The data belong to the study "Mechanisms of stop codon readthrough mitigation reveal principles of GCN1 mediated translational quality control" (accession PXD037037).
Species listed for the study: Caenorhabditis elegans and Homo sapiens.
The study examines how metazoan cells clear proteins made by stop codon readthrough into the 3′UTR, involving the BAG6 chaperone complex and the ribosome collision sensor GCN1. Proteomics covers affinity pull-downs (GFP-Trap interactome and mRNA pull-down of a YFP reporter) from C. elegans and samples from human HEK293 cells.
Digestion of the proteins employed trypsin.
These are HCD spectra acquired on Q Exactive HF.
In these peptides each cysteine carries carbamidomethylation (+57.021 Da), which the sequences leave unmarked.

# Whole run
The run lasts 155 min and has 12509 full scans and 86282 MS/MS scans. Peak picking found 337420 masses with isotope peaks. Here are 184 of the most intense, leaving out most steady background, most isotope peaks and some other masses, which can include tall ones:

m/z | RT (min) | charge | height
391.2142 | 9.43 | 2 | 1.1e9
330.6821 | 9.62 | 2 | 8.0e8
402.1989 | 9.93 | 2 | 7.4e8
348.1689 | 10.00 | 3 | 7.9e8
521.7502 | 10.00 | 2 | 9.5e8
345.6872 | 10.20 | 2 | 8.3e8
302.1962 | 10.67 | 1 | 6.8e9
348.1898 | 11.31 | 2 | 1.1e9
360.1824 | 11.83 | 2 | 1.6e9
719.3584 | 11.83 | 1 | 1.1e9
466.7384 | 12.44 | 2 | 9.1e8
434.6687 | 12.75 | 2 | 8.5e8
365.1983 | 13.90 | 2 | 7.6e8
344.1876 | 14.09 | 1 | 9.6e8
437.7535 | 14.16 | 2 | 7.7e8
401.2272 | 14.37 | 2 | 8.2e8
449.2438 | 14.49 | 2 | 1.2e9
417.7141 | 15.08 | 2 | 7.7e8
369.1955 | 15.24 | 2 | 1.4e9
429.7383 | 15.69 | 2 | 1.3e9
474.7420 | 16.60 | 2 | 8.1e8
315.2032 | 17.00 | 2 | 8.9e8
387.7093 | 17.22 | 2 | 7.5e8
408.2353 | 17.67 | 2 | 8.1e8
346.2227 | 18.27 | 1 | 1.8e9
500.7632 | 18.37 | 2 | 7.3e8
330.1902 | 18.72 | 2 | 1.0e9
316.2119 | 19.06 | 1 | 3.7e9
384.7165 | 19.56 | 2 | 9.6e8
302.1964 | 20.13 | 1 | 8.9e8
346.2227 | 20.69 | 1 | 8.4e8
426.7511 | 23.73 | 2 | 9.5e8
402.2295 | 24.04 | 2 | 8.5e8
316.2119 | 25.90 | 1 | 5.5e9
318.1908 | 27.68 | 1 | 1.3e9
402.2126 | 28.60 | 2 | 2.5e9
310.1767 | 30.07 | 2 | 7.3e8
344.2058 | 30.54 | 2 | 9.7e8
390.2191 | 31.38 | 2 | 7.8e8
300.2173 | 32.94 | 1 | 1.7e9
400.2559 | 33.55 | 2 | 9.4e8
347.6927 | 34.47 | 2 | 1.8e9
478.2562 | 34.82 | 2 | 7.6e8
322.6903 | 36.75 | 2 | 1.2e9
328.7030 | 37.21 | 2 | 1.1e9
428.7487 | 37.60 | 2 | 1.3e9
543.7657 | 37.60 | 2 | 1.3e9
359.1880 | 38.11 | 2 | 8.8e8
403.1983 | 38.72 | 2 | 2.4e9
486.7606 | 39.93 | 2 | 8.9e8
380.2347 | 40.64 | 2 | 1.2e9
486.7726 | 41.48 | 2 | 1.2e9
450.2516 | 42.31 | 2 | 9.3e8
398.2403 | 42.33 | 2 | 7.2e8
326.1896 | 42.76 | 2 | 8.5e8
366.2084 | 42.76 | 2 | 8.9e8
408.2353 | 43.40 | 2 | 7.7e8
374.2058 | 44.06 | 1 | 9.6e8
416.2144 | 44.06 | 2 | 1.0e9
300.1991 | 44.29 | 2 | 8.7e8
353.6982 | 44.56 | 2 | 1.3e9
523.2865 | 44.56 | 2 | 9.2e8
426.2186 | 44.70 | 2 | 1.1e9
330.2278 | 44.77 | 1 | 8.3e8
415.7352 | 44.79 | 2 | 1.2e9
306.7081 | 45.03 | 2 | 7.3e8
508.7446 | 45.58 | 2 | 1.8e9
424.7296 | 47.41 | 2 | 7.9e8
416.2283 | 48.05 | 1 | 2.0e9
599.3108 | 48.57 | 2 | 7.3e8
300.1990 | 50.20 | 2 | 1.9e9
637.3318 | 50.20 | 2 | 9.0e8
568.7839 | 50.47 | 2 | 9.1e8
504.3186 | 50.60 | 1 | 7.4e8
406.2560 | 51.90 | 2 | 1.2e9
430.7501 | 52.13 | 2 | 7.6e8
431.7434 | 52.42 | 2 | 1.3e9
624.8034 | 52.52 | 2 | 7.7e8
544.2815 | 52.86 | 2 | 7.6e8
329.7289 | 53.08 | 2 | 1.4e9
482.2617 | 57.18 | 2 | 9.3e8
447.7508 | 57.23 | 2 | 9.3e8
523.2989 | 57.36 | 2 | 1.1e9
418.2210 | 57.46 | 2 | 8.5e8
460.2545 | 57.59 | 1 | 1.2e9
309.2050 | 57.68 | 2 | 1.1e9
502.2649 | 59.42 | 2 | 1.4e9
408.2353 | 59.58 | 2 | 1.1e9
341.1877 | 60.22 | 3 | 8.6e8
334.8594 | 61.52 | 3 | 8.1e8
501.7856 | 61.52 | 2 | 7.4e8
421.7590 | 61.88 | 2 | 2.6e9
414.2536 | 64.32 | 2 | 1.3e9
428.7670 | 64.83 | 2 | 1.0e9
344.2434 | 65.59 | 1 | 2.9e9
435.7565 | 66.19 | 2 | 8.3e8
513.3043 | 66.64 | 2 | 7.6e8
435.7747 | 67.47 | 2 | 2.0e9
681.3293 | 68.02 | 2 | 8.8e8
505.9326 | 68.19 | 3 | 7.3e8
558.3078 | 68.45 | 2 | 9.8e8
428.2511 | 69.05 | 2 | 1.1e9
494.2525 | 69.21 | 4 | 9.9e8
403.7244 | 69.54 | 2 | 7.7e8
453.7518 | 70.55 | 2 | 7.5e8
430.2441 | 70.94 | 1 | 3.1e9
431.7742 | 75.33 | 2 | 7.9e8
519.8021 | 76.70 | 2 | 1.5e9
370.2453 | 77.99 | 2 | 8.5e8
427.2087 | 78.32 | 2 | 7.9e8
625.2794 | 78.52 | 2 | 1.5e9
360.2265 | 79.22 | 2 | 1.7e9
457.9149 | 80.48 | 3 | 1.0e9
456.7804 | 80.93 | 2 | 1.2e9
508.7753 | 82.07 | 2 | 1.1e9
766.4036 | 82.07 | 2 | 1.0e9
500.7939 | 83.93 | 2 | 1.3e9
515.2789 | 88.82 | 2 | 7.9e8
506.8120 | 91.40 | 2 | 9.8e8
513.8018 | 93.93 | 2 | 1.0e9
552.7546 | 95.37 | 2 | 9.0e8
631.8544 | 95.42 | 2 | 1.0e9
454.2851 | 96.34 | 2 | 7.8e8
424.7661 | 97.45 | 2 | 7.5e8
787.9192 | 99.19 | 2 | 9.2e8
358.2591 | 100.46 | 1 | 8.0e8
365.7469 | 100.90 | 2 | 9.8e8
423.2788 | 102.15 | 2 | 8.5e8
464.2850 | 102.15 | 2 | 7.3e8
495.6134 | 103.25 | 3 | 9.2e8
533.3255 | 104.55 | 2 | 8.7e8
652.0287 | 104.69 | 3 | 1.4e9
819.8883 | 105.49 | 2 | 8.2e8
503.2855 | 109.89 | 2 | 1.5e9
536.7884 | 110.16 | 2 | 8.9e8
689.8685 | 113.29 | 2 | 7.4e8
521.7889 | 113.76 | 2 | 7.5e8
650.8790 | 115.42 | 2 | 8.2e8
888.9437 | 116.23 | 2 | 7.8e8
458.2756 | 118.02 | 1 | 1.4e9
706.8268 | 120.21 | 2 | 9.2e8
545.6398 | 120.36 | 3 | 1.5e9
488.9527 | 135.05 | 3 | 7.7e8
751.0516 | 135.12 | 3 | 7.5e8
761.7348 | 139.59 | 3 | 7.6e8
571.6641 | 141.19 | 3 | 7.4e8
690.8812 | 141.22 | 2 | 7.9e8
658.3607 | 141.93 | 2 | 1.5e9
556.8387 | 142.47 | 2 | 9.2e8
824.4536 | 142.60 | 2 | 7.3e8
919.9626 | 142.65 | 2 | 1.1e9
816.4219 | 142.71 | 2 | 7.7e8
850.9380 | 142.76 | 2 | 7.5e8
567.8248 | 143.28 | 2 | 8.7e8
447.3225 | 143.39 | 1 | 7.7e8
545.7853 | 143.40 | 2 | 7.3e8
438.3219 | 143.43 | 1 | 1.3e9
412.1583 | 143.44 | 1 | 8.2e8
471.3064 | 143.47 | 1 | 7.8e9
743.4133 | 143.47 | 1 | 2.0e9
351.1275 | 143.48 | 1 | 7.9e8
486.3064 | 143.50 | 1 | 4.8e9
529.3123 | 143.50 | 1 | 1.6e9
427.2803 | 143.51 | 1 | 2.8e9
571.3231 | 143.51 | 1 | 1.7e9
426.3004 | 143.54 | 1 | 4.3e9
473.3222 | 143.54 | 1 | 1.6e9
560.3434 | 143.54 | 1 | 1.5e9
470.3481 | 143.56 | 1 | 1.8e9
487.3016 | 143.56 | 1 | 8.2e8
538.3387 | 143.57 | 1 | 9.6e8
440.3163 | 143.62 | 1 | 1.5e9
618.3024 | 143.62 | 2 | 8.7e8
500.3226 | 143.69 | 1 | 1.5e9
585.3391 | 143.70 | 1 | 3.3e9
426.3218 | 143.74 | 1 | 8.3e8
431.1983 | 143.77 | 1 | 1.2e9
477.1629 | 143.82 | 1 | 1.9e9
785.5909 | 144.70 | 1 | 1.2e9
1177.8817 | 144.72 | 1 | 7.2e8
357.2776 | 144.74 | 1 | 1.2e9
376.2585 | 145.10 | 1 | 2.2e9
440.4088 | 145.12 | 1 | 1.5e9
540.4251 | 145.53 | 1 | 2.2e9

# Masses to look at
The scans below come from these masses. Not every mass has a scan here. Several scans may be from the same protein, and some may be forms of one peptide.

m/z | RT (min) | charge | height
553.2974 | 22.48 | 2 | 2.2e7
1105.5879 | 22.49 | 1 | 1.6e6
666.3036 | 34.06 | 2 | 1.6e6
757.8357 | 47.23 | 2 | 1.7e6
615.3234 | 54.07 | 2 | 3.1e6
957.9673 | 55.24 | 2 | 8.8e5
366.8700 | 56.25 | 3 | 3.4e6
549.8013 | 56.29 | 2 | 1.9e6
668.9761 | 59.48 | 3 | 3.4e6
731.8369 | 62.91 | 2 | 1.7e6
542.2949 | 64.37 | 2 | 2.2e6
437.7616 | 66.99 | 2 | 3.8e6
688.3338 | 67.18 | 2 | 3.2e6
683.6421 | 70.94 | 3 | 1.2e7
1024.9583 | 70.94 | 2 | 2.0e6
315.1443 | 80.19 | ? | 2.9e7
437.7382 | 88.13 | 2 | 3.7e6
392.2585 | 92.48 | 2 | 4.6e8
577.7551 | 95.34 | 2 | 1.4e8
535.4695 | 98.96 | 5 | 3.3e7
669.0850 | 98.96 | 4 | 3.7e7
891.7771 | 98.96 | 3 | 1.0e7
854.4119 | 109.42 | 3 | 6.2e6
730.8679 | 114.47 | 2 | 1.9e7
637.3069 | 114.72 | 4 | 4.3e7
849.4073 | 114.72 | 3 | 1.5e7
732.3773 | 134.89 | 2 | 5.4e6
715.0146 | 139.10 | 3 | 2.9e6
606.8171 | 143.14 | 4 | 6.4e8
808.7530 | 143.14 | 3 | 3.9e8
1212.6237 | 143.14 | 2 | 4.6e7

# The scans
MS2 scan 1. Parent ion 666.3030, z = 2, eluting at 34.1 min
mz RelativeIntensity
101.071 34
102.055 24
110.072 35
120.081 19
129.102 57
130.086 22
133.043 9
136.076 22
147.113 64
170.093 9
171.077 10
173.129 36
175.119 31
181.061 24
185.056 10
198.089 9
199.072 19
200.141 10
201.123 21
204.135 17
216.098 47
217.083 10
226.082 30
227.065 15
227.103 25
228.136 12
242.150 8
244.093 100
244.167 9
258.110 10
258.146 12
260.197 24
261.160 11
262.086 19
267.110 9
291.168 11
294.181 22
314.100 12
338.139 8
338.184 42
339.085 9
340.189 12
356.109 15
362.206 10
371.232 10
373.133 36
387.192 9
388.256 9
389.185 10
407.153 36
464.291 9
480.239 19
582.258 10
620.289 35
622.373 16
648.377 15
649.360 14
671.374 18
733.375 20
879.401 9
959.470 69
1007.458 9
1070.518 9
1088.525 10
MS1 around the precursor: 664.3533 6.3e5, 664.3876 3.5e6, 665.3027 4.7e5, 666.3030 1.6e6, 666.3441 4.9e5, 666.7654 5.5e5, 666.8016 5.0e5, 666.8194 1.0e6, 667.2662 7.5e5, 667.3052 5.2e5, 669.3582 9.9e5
Candidate peptides: {"NEEPEISEQEK": "99%"}
Source protein: Putative neurobeachin homolog (sel-2, Q19317)
Fragment ions:
244.093: b2
959.470: y8
147.113: y1
129.102: y1-H2O
216.098: a2
373.133: b3
620.289: y5
101.071: imm Q
226.082: b2-H2O
102.055: imm E
130.086: y1-NH3
733.375: y6
480.239: y8++
227.065: b2-NH3
356.109: b3-NH3
340.189: int(PEI)
258.146: y2-H2O
387.192: y3-NH3

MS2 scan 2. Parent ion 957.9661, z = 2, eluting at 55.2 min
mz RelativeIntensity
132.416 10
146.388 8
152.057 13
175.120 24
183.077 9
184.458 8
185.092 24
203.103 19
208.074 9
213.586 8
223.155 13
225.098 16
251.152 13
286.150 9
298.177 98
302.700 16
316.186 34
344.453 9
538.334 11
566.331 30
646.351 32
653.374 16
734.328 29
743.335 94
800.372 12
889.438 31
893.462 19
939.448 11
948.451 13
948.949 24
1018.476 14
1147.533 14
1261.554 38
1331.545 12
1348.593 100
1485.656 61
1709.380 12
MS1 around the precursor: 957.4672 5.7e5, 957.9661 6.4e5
Candidate peptides: {"TTLIHSNEEGADETIQR selected as M+1": "99%"}
Source protein: Putative neurobeachin homolog (sel-2, Q19317)
Fragment ions:
1348.593: y12
298.177: b3-H2O
743.335: y13++
1485.656: y13
1261.554: y11
316.186: b3
646.351: y5
889.438: y8
566.331: b5
734.328: y13-H2O++
175.120: y1
185.092: b2-H2O
948.949: prec-NH3++
203.103: b2
225.098: int(HS)
653.374: b6
1018.476: y9
1147.533: y10
223.155: int(IH-CO)
948.451: prec-H2O++
251.152: int(IH)
1331.545: y12-NH3
538.334: a5
286.150: y2-NH3

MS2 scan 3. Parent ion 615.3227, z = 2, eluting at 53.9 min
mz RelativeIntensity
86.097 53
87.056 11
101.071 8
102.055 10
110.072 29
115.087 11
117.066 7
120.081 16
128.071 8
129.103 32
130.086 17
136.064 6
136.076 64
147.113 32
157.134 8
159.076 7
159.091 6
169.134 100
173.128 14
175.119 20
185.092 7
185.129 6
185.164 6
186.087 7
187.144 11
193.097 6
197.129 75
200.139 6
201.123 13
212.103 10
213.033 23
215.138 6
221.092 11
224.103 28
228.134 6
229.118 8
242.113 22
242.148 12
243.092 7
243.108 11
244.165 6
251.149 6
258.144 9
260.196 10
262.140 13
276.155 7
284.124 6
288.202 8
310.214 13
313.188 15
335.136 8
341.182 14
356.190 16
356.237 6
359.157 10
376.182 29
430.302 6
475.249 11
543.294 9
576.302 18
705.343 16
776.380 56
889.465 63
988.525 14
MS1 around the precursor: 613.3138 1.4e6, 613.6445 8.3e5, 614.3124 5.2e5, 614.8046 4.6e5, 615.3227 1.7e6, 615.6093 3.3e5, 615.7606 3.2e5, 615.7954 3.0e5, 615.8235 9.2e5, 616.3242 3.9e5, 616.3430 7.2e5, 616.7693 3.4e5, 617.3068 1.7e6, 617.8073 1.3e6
Candidate peptides: {"GSPVIAETVNDK": "99%"}
Source protein: Fucose-specific lectin (CELE_F52E4.5, Q20675)
Fragment ions:
889.465: y8
776.380: y7
86.097: imm L/I
147.113: y1
129.103: y1-H2O
376.182: y3
224.103: b3-H2O
242.113: b3
576.302: y5
130.086: y1-NH3
705.343: y6
313.188: a4
341.182: b4
988.525: y9
262.140: y2
310.214: int(PVI)
87.056: imm N
475.249: y4
359.157: y3-NH3
102.055: imm E
543.294: y10++
117.066: a2

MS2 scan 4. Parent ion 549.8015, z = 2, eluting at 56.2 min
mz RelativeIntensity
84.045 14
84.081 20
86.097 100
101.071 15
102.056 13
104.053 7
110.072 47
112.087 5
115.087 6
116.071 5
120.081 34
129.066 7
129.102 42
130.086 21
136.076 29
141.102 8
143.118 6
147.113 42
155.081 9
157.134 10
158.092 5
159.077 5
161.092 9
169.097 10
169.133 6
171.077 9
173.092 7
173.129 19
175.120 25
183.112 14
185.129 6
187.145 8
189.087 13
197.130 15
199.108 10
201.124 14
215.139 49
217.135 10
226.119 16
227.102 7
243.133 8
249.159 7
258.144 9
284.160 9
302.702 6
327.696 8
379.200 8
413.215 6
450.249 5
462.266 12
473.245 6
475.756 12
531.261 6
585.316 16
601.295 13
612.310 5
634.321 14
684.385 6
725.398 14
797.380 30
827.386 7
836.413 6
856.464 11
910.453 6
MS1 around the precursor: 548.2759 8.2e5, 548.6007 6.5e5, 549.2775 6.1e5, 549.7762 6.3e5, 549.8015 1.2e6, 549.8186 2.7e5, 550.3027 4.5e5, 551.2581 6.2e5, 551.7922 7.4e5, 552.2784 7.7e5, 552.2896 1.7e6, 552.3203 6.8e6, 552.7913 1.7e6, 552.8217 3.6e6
Candidate peptides: {"EIATVGPHFK": "50%", "other": "50%"}
Source protein: Large ribosomal subunit protein uL30 (rpl-7, O01802), if the peptide is right
Fragment ions:
86.097: imm L/I
215.139: a2
110.072: imm H
129.102: y1-H2O
147.113: y1
120.081: imm F
130.086: y1-NH3
84.081: imm K-NH3
585.316: y5
84.045: imm E-H2O
102.056: a1
856.464: y8
258.144: int(TVG)
243.133: b2
684.385: y6

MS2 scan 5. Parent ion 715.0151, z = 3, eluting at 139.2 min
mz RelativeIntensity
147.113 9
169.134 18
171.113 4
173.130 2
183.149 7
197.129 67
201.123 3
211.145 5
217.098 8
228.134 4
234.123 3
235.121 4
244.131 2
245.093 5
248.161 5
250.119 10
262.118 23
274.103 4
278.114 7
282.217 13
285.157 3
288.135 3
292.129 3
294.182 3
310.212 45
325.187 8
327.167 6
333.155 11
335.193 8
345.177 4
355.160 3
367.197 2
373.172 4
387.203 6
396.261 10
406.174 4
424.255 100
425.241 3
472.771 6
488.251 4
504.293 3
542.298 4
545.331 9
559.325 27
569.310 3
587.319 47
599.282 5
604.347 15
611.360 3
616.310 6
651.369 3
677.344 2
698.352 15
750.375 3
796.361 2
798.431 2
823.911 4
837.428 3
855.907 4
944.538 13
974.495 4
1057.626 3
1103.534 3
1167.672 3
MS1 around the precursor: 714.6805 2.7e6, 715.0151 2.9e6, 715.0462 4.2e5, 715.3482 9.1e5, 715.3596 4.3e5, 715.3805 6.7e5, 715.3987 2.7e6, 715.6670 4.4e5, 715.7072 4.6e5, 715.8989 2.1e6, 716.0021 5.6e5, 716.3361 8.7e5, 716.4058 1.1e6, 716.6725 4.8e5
Candidate peptides: {"FNAVFAM[Oxidation]ELEHYEPISTK selected as M+1": "90%"}
Source protein: Multifunctional fusion protein (alh-6, G5EC31)
Fragment ions:
262.118: b2
333.155: b3
147.113: y1
545.331: y5
335.193: y3
245.093: b2-NH3
248.161: y2
974.495: y8
855.907: y14++
823.911: y14-CH4SO++
1103.534: y9
837.428: y7
234.123: a2

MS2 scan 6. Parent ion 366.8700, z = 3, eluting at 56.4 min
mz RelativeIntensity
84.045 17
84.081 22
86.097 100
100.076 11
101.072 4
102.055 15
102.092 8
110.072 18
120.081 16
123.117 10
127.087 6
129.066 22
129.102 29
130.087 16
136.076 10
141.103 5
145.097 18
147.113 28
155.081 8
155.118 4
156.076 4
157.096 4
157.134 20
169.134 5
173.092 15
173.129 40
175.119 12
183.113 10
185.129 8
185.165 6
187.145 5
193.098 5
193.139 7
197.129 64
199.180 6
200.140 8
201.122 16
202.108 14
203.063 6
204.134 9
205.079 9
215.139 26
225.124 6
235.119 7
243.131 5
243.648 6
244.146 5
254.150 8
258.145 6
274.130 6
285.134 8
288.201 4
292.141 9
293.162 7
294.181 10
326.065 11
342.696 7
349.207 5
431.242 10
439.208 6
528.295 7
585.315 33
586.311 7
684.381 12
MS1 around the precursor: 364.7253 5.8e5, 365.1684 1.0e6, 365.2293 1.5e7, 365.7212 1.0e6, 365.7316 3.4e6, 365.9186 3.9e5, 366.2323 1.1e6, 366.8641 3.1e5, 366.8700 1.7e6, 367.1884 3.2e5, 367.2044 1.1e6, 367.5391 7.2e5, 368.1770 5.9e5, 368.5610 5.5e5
Candidate peptides: {"EIATVGPHFK": "99%"}
Source protein: Large ribosomal subunit protein uL30 (rpl-7, O01802)
Fragment ions:
86.097: imm L/I
585.315: y5
129.102: y1-H2O
147.113: y1
215.139: a2
84.081: imm K-NH3
110.072: imm H
84.045: imm E-H2O
120.081: imm F
130.087: y1-NH3
102.055: a1
684.381: y6
431.242: y3
294.181: y2
292.141: int(GPH)
254.150: int(VGP)
342.696: y6++
528.295: y4
293.162: y5++
258.145: int(TVG)
225.124: b2-H2O
439.208: int(GPHF)
243.131: b2

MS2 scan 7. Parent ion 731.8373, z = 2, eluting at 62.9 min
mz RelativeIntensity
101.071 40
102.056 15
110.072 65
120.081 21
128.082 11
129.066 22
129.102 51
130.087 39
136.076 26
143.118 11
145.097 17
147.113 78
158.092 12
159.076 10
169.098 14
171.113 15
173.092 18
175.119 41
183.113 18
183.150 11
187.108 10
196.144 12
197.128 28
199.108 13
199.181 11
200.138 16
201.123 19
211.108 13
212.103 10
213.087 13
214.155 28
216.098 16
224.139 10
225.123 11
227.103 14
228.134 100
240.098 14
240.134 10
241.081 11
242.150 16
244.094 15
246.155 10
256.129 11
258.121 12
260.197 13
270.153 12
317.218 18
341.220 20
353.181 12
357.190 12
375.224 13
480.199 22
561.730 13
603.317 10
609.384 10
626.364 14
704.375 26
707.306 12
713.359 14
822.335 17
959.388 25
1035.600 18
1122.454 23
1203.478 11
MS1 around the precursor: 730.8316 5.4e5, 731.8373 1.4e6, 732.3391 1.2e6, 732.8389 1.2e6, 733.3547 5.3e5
Candidate peptides: {"INIYHDCDDGIK": "50%", "LNIYHDCDDGLK": "50%"}
Mass alone cannot separate the I and L versions.
Source protein: Transthyretin-like family protein (ttr-8, Q95Y93)
Fragment ions for the leading candidate:
228.134: b2
147.113: y1
110.072: imm H
129.102: y1-H2O
130.087: y1-NH3
136.076: imm Y
959.388: y8
1122.454: y9
480.199: y8++
341.220: b3
317.218: y3
822.335: y7
200.138: a2
171.113: int(GI)
260.197: y2
211.108: b2-NH3
561.730: y9++
707.306: y6
143.118: int(GI-CO)
1203.478: b10

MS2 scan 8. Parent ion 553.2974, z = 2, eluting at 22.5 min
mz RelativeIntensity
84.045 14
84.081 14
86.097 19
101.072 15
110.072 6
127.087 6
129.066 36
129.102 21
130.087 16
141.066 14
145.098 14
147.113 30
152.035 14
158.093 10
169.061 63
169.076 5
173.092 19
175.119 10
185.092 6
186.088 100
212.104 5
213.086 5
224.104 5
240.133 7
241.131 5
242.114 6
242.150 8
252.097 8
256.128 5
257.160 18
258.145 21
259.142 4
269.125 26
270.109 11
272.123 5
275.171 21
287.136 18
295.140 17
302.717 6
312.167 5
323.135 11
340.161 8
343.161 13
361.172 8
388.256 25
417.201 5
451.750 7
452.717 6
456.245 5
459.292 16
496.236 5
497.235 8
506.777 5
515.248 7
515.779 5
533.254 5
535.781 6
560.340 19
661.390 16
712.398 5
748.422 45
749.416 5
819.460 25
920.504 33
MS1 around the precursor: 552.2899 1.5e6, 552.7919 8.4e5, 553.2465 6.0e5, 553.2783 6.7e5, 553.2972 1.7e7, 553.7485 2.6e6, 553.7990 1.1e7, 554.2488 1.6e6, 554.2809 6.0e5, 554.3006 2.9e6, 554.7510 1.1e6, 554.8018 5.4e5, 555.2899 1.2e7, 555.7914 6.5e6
Candidate peptides: {"GQTASTTALQK": "99%"}
Source protein: HIG1 domain-containing protein (CELE_T20D3.6, O01257)
Fragment ions:
186.088: b2
169.061: b2-NH3
748.422: y7
920.504: y9
147.113: y1
269.125: b3-H2O
819.460: y8
388.256: y3
129.102: y1-H2O
258.145: y2-NH3
275.171: y2
173.092: int(TA)
86.097: imm L/I
560.340: y5
257.160: y2-H2O
287.136: b3
661.390: y6
130.087: y1-NH3
459.292: y4
101.072: imm Q
84.081: imm K-NH3
145.098: int(TA-CO)
84.045: imm Q-NH3
270.109: b3-NH3
158.093: a2
361.172: int(TAST)
340.161: b4-H2O
242.150: int(LQ)
451.750: y9-H2O++
515.779: y10-H2O++
259.142: a3

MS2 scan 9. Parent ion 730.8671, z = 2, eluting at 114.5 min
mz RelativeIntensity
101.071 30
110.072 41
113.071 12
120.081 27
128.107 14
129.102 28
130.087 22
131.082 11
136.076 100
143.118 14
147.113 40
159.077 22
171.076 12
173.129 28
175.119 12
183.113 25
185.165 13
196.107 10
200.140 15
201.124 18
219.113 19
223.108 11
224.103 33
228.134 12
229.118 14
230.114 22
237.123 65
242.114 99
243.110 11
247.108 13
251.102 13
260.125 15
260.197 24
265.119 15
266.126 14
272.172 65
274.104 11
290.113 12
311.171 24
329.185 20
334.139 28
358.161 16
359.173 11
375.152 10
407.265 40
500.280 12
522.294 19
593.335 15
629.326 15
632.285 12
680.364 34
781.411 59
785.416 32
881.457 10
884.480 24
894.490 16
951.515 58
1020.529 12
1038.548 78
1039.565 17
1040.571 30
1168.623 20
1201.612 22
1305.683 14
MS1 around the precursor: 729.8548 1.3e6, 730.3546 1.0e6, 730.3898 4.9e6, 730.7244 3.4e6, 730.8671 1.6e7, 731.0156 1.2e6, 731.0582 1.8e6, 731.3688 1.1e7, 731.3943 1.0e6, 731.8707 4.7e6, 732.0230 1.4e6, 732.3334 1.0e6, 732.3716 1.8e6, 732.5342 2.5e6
Candidate peptides: {"ASTYSGLTSADFLK": "99%"}
Source protein: Multifunctional fusion protein (alh-6, G5EC31)
Fragment ions:
136.076: imm Y
242.114: b3-H2O
1038.548: y10
237.123: int(TY-CO)
781.411: y7
951.515: y9
147.113: y1
407.265: y3
680.364: y6
129.102: y1-H2O
334.139: int(ADF)
120.081: imm F
260.197: y2
1201.612: y11
159.077: b2
130.087: y1-NH3
522.294: y4
894.490: y8
260.125: b3
593.335: y5
265.119: int(TY)
251.102: int(YS)
247.108: int(TY-H2O)
1020.529: y10-H2O
223.108: int(YS-CO)
274.104: int(SAD)
131.082: a2
375.152: int(TSAD)

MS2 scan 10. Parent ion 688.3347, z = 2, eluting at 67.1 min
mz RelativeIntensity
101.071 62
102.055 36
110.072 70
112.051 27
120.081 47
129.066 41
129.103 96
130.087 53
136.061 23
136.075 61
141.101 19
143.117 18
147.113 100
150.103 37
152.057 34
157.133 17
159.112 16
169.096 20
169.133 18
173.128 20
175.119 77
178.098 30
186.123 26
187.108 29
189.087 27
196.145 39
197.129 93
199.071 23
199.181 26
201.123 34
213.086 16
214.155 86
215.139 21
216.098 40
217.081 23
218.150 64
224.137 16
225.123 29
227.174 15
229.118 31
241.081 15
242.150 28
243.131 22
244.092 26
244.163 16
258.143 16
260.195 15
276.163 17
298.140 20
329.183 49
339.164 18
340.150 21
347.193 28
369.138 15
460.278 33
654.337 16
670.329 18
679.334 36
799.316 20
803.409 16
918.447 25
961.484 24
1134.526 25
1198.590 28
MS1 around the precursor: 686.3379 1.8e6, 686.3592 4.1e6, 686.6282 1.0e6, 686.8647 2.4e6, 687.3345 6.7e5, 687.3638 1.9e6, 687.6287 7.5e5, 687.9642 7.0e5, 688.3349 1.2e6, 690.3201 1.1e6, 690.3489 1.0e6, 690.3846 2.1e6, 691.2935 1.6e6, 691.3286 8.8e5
Candidate peptides: {"QIDTDEDVIEAK": "99%"}
Source protein: Nucleoporin Nup54 alpha-helical domain-containing protein (npp-1, Q9U3B9)
Fragment ions:
147.113: y1
129.103: y1-H2O
214.155: a2
218.150: y2
101.071: a1
130.087: y1-NH3
329.183: a3
679.334: prec-H2O++
102.055: imm E
201.123: y2-NH3
460.278: y4
225.123: b2-NH3
347.193: y3
242.150: b2
1134.526: y10
918.447: y8
340.150: b3-NH3
799.316: b7-H2O
339.164: b3-H2O
803.409: y7
224.137: b2-H2O

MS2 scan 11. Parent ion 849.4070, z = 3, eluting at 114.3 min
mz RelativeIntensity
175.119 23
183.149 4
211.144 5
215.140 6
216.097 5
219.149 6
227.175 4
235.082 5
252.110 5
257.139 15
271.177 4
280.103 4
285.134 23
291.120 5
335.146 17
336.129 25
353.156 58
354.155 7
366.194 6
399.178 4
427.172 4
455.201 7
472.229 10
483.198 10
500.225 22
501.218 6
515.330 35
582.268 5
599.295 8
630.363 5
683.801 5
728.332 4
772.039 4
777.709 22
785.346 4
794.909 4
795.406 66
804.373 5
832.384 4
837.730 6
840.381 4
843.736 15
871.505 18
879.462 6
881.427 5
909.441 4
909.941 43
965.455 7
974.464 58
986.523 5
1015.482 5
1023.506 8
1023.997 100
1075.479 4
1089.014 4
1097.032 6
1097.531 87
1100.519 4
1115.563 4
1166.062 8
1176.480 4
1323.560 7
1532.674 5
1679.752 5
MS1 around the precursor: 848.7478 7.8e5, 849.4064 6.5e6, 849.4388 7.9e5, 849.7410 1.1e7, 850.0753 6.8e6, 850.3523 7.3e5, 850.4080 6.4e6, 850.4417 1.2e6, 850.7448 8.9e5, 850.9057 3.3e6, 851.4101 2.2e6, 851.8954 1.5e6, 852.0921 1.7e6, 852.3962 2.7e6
Candidate peptides: {"TNHFVEGGDFGNREDQIN[Deamidated]NLLR": "95%"}
Source protein: Large ribosomal subunit protein uL30 (rpl-7, O01802)
Fragment ions:
1023.997: y18++
1097.531: y19++
795.406: y13++
353.156: b3
974.464: y17++
909.941: y16++
515.330: y4
336.129: b3-NH3
175.119: y1
285.134: int(HF)
500.225: b4
777.709: y20+++
871.505: y7
335.146: b3-H2O
257.139: int(HF-CO)
843.736: prec-NH3+++
472.229: a4
483.198: b4-NH3
599.295: b5
1166.062: y20++
965.455: y17-H2O++
252.110: int(NH)
1015.482: y18-NH3++
216.097: b2
582.268: b5-NH3
630.363: y5
986.523: y8
881.427: y15++
271.177: y2-NH3
1089.014: y19-NH3++
1115.563: y9
227.175: int(LL)
399.178: int(NHF)
728.332: b6

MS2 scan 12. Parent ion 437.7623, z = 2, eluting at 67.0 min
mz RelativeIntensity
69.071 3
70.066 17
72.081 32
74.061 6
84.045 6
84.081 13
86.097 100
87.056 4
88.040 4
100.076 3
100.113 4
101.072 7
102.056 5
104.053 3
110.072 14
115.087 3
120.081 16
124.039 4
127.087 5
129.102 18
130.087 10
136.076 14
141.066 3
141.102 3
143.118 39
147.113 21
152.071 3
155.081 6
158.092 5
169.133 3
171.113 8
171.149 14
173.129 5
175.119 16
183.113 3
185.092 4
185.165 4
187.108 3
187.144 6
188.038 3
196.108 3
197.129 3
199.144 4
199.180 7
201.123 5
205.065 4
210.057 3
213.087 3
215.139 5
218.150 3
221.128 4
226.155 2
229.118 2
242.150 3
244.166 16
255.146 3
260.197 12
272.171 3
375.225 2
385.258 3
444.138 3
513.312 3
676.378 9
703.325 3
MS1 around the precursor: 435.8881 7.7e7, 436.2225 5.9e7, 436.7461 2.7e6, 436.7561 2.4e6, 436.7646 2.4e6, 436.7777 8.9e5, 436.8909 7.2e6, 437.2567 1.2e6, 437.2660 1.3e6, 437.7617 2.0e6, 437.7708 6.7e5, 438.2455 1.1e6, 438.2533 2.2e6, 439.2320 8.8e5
Candidate peptides: {"VVYQLPR": "98%"}
Source protein: Putative neurobeachin homolog (sel-2, Q19317)
Fragment ions:
86.097: imm L/I
72.081: imm V
70.066: imm P
175.119: y1
136.076: imm Y
171.149: a2
676.378: y5
101.072: imm Q
84.045: imm Q-NH3
158.092: y1-NH3
199.144: b2
255.146: y2-NH3
242.150: int(QL)
513.312: y4
385.258: y3
272.171: y2

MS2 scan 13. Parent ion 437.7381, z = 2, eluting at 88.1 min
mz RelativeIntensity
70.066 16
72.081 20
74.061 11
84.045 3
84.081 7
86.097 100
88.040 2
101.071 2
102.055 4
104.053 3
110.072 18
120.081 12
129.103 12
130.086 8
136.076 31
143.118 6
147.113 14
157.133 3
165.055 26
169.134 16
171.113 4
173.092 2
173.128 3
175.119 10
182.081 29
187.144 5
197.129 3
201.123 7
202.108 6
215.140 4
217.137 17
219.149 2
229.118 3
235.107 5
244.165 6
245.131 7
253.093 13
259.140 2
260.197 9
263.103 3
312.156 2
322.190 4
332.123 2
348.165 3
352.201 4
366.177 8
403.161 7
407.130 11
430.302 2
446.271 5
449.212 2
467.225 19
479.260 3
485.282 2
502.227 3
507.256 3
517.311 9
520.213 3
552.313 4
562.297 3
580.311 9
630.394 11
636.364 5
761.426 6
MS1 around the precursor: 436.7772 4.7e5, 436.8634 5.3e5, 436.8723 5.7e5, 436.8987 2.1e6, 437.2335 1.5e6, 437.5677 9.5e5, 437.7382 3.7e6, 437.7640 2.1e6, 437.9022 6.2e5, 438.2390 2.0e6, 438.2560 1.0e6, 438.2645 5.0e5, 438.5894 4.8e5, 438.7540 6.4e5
Candidate peptides: {"TIHDLLY": "95%"}
Source protein: Large ribosomal subunit protein uL30 (rpl-7, O01802)
Fragment ions:
86.097: imm L/I
136.076: imm Y
182.081: y1
467.225: b4
110.072: imm H
253.093: int(HD)
74.061: a1
580.311: b5
366.177: int(IHD)
201.123: int(DL-CO)
187.144: a2
215.140: b2
352.201: b3
552.313: a5
562.297: b5-H2O
229.118: int(DL)
197.129: b2-H2O
479.260: int(IHDL)
449.212: b4-H2O
88.040: imm D

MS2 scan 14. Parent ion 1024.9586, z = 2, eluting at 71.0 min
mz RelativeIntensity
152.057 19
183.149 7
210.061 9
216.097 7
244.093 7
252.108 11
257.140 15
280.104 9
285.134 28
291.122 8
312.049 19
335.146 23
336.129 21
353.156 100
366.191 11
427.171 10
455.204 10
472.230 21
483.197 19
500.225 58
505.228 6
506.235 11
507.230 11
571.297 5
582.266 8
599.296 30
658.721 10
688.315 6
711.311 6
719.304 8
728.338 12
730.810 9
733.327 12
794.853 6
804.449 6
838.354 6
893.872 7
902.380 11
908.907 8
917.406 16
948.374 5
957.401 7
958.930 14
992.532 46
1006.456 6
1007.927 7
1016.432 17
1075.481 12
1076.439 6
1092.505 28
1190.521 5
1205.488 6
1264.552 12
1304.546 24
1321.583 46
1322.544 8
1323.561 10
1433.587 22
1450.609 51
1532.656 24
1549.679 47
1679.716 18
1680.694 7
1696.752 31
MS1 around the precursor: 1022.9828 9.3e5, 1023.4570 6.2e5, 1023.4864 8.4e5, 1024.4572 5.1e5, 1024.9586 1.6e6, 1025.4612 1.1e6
Against scan 11, this peptide measures about 497.30 Da lighter. Recurring here: that scan's b2, b3, b4, b5 and b6. Shifted by that mass, divided by the ion's charge: scan 11's y20++ to 917.406 (y16++ here).
Candidate peptides: {"TNHFVEGGDFGNREDQIN": "98%"}
Source protein: Large ribosomal subunit protein uL30 (rpl-7, O01802)
Fragment ions:
353.156: b3
500.225: b4
1450.609: y13
1549.679: y14
1321.583: y12
1696.752: y15
599.296: b5
285.134: int(HF)
1092.505: y9
1532.656: y14-NH3
1304.546: y12-NH3
335.146: b3-H2O
1433.587: y13-NH3
336.129: b3-NH3
472.230: a4
483.197: b4-NH3
1679.716: y15-NH3
1016.432: prec-NH3++
917.406: y16++
257.140: int(HF-CO)
958.930: b17++
1075.481: y9-NH3
728.338: b6
1264.552: y11
902.380: b16++
252.108: int(NH)
908.907: y16-NH3++
582.266: b5-NH3
216.097: b2
893.872: b16-NH3++
244.093: int(DQ)
957.401: b9
838.354: b15++
711.311: b6-NH3
1190.521: y10-NH3
571.297: a5

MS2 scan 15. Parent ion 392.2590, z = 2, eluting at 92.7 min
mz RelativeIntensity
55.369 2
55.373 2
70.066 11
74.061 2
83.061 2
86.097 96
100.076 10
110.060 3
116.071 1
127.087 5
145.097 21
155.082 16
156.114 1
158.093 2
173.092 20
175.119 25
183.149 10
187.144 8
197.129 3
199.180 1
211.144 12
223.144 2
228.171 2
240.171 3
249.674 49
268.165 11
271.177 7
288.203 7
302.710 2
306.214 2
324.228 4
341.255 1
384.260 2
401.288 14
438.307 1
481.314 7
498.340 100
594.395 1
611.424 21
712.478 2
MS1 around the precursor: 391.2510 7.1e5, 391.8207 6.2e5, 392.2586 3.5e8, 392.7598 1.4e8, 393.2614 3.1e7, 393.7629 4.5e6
Candidate peptides: {"ATLPLLR": "99%"}
Source protein: Large ribosomal subunit protein uL30 (rpl-7, O01802)
Fragment ions:
498.340: y4
86.097: imm L/I
249.674: y4++
175.119: y1
611.424: y5
145.097: a2
173.092: b2
155.082: b2-H2O
401.288: y3
211.144: int(LP)
268.165: b3-H2O
70.066: imm P
183.149: int(LP-CO)
288.203: y2
271.177: y2-NH3
481.314: y4-NH3
324.228: int(LPL)
74.061: imm T
158.093: y1-NH3
384.260: y3-NH3
712.478: y6
306.214: y5++
594.395: y5-NH3

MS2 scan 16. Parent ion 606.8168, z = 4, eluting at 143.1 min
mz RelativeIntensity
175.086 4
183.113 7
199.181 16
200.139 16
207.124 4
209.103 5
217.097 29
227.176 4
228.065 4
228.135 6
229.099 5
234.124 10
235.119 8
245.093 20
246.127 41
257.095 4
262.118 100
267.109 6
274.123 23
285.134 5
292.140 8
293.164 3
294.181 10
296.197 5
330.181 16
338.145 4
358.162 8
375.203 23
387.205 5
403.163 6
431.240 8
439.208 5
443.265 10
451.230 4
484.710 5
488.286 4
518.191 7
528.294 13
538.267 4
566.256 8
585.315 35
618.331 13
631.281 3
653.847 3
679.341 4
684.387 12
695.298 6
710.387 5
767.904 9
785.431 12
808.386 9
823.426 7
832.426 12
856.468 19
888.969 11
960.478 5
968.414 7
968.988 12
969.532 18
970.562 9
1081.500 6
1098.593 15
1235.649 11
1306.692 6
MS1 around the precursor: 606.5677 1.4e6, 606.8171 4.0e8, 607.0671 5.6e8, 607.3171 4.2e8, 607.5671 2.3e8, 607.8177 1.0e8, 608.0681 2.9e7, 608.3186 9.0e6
Relative to scan 6, the neutral mass is about 1325.65 Da heavier. The peaks in common include scan 6's y2, y3, y4, y5, y5++ and y6.
Candidate peptides: {"FNIICLEDLAHEIATVGPHFK": "99%"}
Source protein: Large ribosomal subunit protein uL30 (rpl-7, O01802)
Fragment ions:
262.118: b2
246.127: int(IC-CO)
585.315: y5
375.203: b3
274.123: int(IC)
245.093: b2-NH3
856.468: y8
200.139: int(NI-CO)
199.181: int(II-CO)
1098.593: y10
528.294: y4
618.331: y11++
785.431: y7
968.988: y17++
684.387: y6
832.426: y15++
1235.649: y11
888.969: y16++
234.124: a2
294.181: y2
767.904: y14++
292.140: int(GPH)
431.240: y3
358.162: int(LED)
235.119: int(PH)
518.191: int(CLED)
823.426: y15-H2O++
267.109: int(HE)
228.135: int(NI)
403.163: int(CLE)
1306.692: y12
710.387: y13++
439.208: int(GPHF)
285.134: int(HF)
960.478: y17-NH3++
387.205: int(IIC)
209.103: int(AH)
451.230: int(LAHE)
338.145: int(AHE)
207.124: int(PH-CO)
488.286: b4
227.176: int(II)
653.847: y12++
293.164: y5++

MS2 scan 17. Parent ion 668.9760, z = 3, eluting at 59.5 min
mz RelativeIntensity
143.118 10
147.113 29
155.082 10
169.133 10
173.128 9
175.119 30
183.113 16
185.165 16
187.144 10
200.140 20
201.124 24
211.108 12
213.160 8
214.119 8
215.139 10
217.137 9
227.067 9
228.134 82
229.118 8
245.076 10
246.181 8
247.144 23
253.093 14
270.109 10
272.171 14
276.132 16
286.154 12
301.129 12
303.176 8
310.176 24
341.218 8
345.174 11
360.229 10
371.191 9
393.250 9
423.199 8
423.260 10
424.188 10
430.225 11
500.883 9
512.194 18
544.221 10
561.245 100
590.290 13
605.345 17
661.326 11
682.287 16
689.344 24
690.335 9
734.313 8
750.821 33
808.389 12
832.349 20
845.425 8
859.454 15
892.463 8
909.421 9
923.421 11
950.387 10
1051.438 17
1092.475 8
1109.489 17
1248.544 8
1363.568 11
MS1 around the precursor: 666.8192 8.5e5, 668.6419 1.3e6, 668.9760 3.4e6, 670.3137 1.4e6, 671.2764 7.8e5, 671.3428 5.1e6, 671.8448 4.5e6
Candidate peptides: {"INIYHDCDDGIKPCQR selected as M+1": "45%", "LNIYHDCDDGLKPCQR selected as M+1": "45%"}
Mass alone cannot separate the I and L versions.
Source protein: Transthyretin-like family protein (ttr-8, Q95Y93)
Fragment ions for the leading candidate:
228.134: b2
750.821: y12++
175.119: y1
200.140: a2
832.349: y13++
682.287: y11++
211.108: b2-NH3
286.154: y2-NH3
1363.568: y11
1248.544: y10
303.176: y2
341.218: b3

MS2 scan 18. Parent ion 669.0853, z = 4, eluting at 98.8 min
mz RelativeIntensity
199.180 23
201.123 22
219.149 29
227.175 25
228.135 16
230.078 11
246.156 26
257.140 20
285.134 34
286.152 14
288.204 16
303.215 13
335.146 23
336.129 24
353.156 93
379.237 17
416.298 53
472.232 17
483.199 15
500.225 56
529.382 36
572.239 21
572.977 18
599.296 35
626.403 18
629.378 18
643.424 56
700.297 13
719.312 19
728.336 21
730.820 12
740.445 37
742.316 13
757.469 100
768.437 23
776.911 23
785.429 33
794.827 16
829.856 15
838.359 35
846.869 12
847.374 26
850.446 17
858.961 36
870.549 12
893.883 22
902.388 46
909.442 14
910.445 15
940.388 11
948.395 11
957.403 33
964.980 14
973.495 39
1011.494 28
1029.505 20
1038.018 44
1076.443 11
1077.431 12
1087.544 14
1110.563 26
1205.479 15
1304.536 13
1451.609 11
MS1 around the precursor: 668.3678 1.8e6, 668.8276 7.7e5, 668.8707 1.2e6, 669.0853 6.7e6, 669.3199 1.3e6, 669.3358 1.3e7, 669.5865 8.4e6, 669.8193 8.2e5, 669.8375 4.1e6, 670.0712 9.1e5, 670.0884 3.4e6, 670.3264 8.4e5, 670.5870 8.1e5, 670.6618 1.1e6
Against scan 14, this peptide measures about 624.41 Da heavier. Shared peaks include scan 14's b3, b4, b5, b6, b9, b15++ and b16++.
Candidate peptides: {"TNHFVEGGDFGNREDQINNLLRK": "99%"}
Source protein: Large ribosomal subunit protein uL30 (rpl-7, O01802)
Fragment ions:
757.469: y6
353.156: b3
643.424: y5
500.225: b4
416.298: y3
902.388: b16++
1038.018: y18++
973.495: y17++
740.445: y6-NH3
529.382: y4
858.961: y14++
838.359: b15++
599.296: b5
285.134: int(HF)
785.429: y13++
957.403: b9
227.175: int(LL)
336.129: b3-NH3
199.180: int(LL-CO)
335.146: b3-H2O
776.911: y13-NH3++
893.883: b16-NH3++
728.336: b6
1029.505: y18-NH3++
257.140: int(HF-CO)
572.977: y14+++
626.403: y5-NH3
472.232: a4
850.446: y14-NH3++
379.237: y6++
228.135: int(IN)
483.199: b4-NH3
1087.544: y19++
964.980: y17-NH3++
286.152: int(RE)
303.215: y2
870.549: y7
230.078: int(GGD)
940.388: b9-NH3

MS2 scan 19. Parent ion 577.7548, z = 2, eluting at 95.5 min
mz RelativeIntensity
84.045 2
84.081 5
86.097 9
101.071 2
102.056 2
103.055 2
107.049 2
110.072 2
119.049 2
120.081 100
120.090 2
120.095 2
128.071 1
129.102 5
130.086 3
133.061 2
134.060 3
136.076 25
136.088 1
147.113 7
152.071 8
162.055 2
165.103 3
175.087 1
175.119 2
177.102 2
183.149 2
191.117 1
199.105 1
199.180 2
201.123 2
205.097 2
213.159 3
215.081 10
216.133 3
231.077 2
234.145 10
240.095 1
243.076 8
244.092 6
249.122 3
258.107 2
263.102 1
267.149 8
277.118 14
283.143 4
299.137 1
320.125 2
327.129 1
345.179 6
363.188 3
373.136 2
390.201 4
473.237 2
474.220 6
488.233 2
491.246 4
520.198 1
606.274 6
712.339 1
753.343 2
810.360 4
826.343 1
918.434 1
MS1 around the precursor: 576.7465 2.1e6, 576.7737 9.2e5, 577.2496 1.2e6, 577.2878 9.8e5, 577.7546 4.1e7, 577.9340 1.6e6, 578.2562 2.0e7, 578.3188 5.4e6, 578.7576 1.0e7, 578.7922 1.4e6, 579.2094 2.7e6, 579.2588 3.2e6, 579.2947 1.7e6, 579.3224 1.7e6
Candidate peptides: unidentified

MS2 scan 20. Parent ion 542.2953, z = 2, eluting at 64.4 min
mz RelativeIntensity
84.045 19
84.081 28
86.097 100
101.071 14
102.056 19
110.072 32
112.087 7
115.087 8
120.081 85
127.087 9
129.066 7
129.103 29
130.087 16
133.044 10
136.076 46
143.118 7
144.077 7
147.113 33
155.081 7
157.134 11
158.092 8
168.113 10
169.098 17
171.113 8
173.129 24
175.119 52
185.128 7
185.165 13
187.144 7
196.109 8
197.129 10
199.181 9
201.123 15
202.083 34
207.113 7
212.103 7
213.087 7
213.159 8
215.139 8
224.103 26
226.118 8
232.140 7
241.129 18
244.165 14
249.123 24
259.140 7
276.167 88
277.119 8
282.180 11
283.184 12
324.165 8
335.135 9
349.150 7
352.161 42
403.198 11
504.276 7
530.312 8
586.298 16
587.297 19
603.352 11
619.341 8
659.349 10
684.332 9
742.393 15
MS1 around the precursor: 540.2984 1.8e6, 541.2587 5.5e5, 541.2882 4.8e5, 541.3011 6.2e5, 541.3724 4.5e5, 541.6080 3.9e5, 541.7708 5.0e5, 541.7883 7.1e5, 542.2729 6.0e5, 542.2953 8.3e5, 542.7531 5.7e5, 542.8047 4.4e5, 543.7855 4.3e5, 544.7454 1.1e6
Candidate peptides: no reliable match

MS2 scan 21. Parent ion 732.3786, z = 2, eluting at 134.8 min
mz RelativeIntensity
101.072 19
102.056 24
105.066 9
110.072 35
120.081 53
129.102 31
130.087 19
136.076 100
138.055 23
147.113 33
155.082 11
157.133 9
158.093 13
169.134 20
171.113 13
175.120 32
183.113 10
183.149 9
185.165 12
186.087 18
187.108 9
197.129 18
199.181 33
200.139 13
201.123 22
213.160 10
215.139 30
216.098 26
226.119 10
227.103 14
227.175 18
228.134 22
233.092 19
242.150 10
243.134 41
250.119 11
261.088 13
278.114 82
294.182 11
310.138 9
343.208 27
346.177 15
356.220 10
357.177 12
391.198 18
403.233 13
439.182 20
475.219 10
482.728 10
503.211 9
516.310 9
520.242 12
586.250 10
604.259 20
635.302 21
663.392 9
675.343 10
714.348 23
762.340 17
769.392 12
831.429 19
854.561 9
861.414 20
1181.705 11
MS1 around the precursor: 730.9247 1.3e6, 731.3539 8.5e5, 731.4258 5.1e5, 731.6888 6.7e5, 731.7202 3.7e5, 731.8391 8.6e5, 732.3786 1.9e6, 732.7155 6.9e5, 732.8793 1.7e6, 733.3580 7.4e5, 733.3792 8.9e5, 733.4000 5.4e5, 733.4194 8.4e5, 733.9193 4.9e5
Candidate peptides: {"YNLELVPPDEFK": "99%"}
Source protein: Protein lin-61 (lin-61, B2D6M2)
Fragment ions:
136.076: imm Y
278.114: b2
120.081: imm F
147.113: y1
129.102: y1-H2O
102.056: imm E
714.348: y6-H2O
635.302: y5
439.182: int(PPDE)
130.087: y1-NH3
831.429: y7
391.198: b3
261.088: b2-NH3
357.177: int(NLE)
520.242: b4
250.119: a2
294.182: y2
356.220: int(LEL)
586.250: int(PPDEF)
503.211: b4-NH3
310.138: int(PPD)

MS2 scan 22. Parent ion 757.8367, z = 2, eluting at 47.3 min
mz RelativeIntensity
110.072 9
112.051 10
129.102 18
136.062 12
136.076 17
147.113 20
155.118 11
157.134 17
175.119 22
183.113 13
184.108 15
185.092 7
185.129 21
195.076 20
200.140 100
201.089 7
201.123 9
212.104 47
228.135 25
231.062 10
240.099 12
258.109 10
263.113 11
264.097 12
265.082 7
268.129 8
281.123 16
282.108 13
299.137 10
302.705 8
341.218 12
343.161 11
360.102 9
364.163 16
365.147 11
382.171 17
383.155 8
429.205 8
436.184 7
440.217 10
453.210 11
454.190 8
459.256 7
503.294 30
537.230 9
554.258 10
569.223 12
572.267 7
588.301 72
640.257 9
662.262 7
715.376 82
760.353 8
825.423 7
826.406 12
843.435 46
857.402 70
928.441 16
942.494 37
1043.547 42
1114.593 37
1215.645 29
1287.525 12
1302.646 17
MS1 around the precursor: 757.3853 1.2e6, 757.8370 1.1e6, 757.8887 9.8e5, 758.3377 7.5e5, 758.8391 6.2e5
Candidate peptides: {"NIDDEAPGDPSDAAK": "99%"}
Source protein: Putative neurobeachin homolog (sel-2, Q19317)
Fragment ions:
200.140: a2
588.301: y6
857.402: y9
228.135: b2
147.113: y1
129.102: y1-H2O
928.441: y10
569.223: b5-H2O
343.161: b3
258.109: int(DAA)
360.102: int(DDE)
201.123: y2-NH3
640.257: b6-H2O
760.353: y8
429.205: y9++

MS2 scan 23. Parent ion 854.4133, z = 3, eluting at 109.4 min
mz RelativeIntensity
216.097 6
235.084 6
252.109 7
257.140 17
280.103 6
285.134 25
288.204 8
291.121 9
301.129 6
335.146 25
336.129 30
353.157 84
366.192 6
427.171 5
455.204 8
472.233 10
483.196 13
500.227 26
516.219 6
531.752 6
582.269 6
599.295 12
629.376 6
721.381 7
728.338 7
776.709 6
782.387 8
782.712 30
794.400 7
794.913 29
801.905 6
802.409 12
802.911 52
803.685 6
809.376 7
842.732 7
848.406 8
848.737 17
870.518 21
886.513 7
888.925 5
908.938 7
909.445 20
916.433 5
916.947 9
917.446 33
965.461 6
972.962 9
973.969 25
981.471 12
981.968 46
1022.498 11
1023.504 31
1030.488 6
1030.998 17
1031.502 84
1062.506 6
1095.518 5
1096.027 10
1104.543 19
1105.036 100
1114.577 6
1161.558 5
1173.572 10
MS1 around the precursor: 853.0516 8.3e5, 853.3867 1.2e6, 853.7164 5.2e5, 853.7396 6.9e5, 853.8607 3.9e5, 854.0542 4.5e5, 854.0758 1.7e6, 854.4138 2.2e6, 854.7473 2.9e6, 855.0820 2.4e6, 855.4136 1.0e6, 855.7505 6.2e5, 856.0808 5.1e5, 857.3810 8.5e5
Candidate peptides: unidentified

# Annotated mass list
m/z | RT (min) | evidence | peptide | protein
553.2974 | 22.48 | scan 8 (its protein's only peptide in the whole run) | GQTASTTALQK | HIG1 domain-containing protein (O01257) (rests on one peptide)
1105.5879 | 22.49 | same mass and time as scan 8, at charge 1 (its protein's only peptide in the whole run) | GQTASTTALQK | HIG1 domain-containing protein (O01257) (rests on one peptide)
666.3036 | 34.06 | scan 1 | NEEPEISEQEK | sel-2
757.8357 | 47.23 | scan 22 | NIDDEAPGDPSDAAK | sel-2
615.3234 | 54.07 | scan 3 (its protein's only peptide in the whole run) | GSPVIAETVNDK | Fucose-specific lectin (Q20675) (rests on one peptide)
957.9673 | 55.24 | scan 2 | TTLIHSNEEGADETIQR selected as M+1 | sel-2
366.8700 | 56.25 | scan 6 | EIATVGPHFK | rpl-7
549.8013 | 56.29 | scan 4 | EIATVGPHFK (only a guess) | rpl-7, if the peptide is right
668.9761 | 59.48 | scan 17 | INIYHDCDDGIKPCQR selected as M+1 (I or L uncertain) | ttr-8
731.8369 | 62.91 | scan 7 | INIYHDCDDGIK (I or L uncertain) | ttr-8
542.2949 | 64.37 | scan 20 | not assigned | -
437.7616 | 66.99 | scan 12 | VVYQLPR | sel-2
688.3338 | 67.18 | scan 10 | QIDTDEDVIEAK | npp-1
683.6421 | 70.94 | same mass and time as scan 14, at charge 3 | TNHFVEGGDFGNREDQIN | rpl-7
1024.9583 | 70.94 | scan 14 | TNHFVEGGDFGNREDQIN | rpl-7
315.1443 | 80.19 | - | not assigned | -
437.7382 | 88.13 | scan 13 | TIHDLLY | rpl-7
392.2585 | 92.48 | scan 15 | ATLPLLR | rpl-7
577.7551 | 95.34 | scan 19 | not assigned | -
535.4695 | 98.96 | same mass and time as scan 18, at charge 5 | TNHFVEGGDFGNREDQINNLLRK | rpl-7
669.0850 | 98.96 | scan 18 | TNHFVEGGDFGNREDQINNLLRK | rpl-7
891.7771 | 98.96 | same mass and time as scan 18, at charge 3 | TNHFVEGGDFGNREDQINNLLRK | rpl-7
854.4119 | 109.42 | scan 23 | not assigned | -
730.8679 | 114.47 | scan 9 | ASTYSGLTSADFLK | alh-6
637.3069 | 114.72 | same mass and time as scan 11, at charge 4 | TNHFVEGGDFGNREDQIN[Deamidated]NLLR | rpl-7
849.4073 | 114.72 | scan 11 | TNHFVEGGDFGNREDQIN[Deamidated]NLLR | rpl-7
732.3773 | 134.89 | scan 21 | YNLELVPPDEFK | lin-61
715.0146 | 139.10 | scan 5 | FNAVFAM[Oxidation]ELEHYEPISTK selected as M+1 | alh-6
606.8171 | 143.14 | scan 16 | FNIICLEDLAHEIATVGPHFK | rpl-7
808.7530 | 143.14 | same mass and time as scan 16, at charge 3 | FNIICLEDLAHEIATVGPHFK | rpl-7
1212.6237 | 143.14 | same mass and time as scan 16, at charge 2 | FNIICLEDLAHEIATVGPHFK | rpl-7

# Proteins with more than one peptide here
- Scans 1, 2, 12 and 22: 4 peptides of Putative neurobeachin homolog (sel-2, Q19317). These scans cover residues 60-74, 131-147, 1642-1652 and 1793-1799 of its 2507 residues.
- Scans 5 and 9: 2 peptides of Multifunctional fusion protein (alh-6, G5EC31). These scans cover residues 17-30 and 172-189 of its 563 residues.
- Scans 6, 11, 13, 14, 15, 16 and 18: 7 peptides of Large ribosomal subunit protein uL30 (rpl-7, O01802). These scans cover residues 124-130, 145-151, 178-198 and 220-242 of its 244 residues. Scan 4 may belong here too.
- Scans 7 and 17: 2 peptides of Transthyretin-like family protein (ttr-8, Q95Y93). These scans cover residues 82-97 of its 138 residues.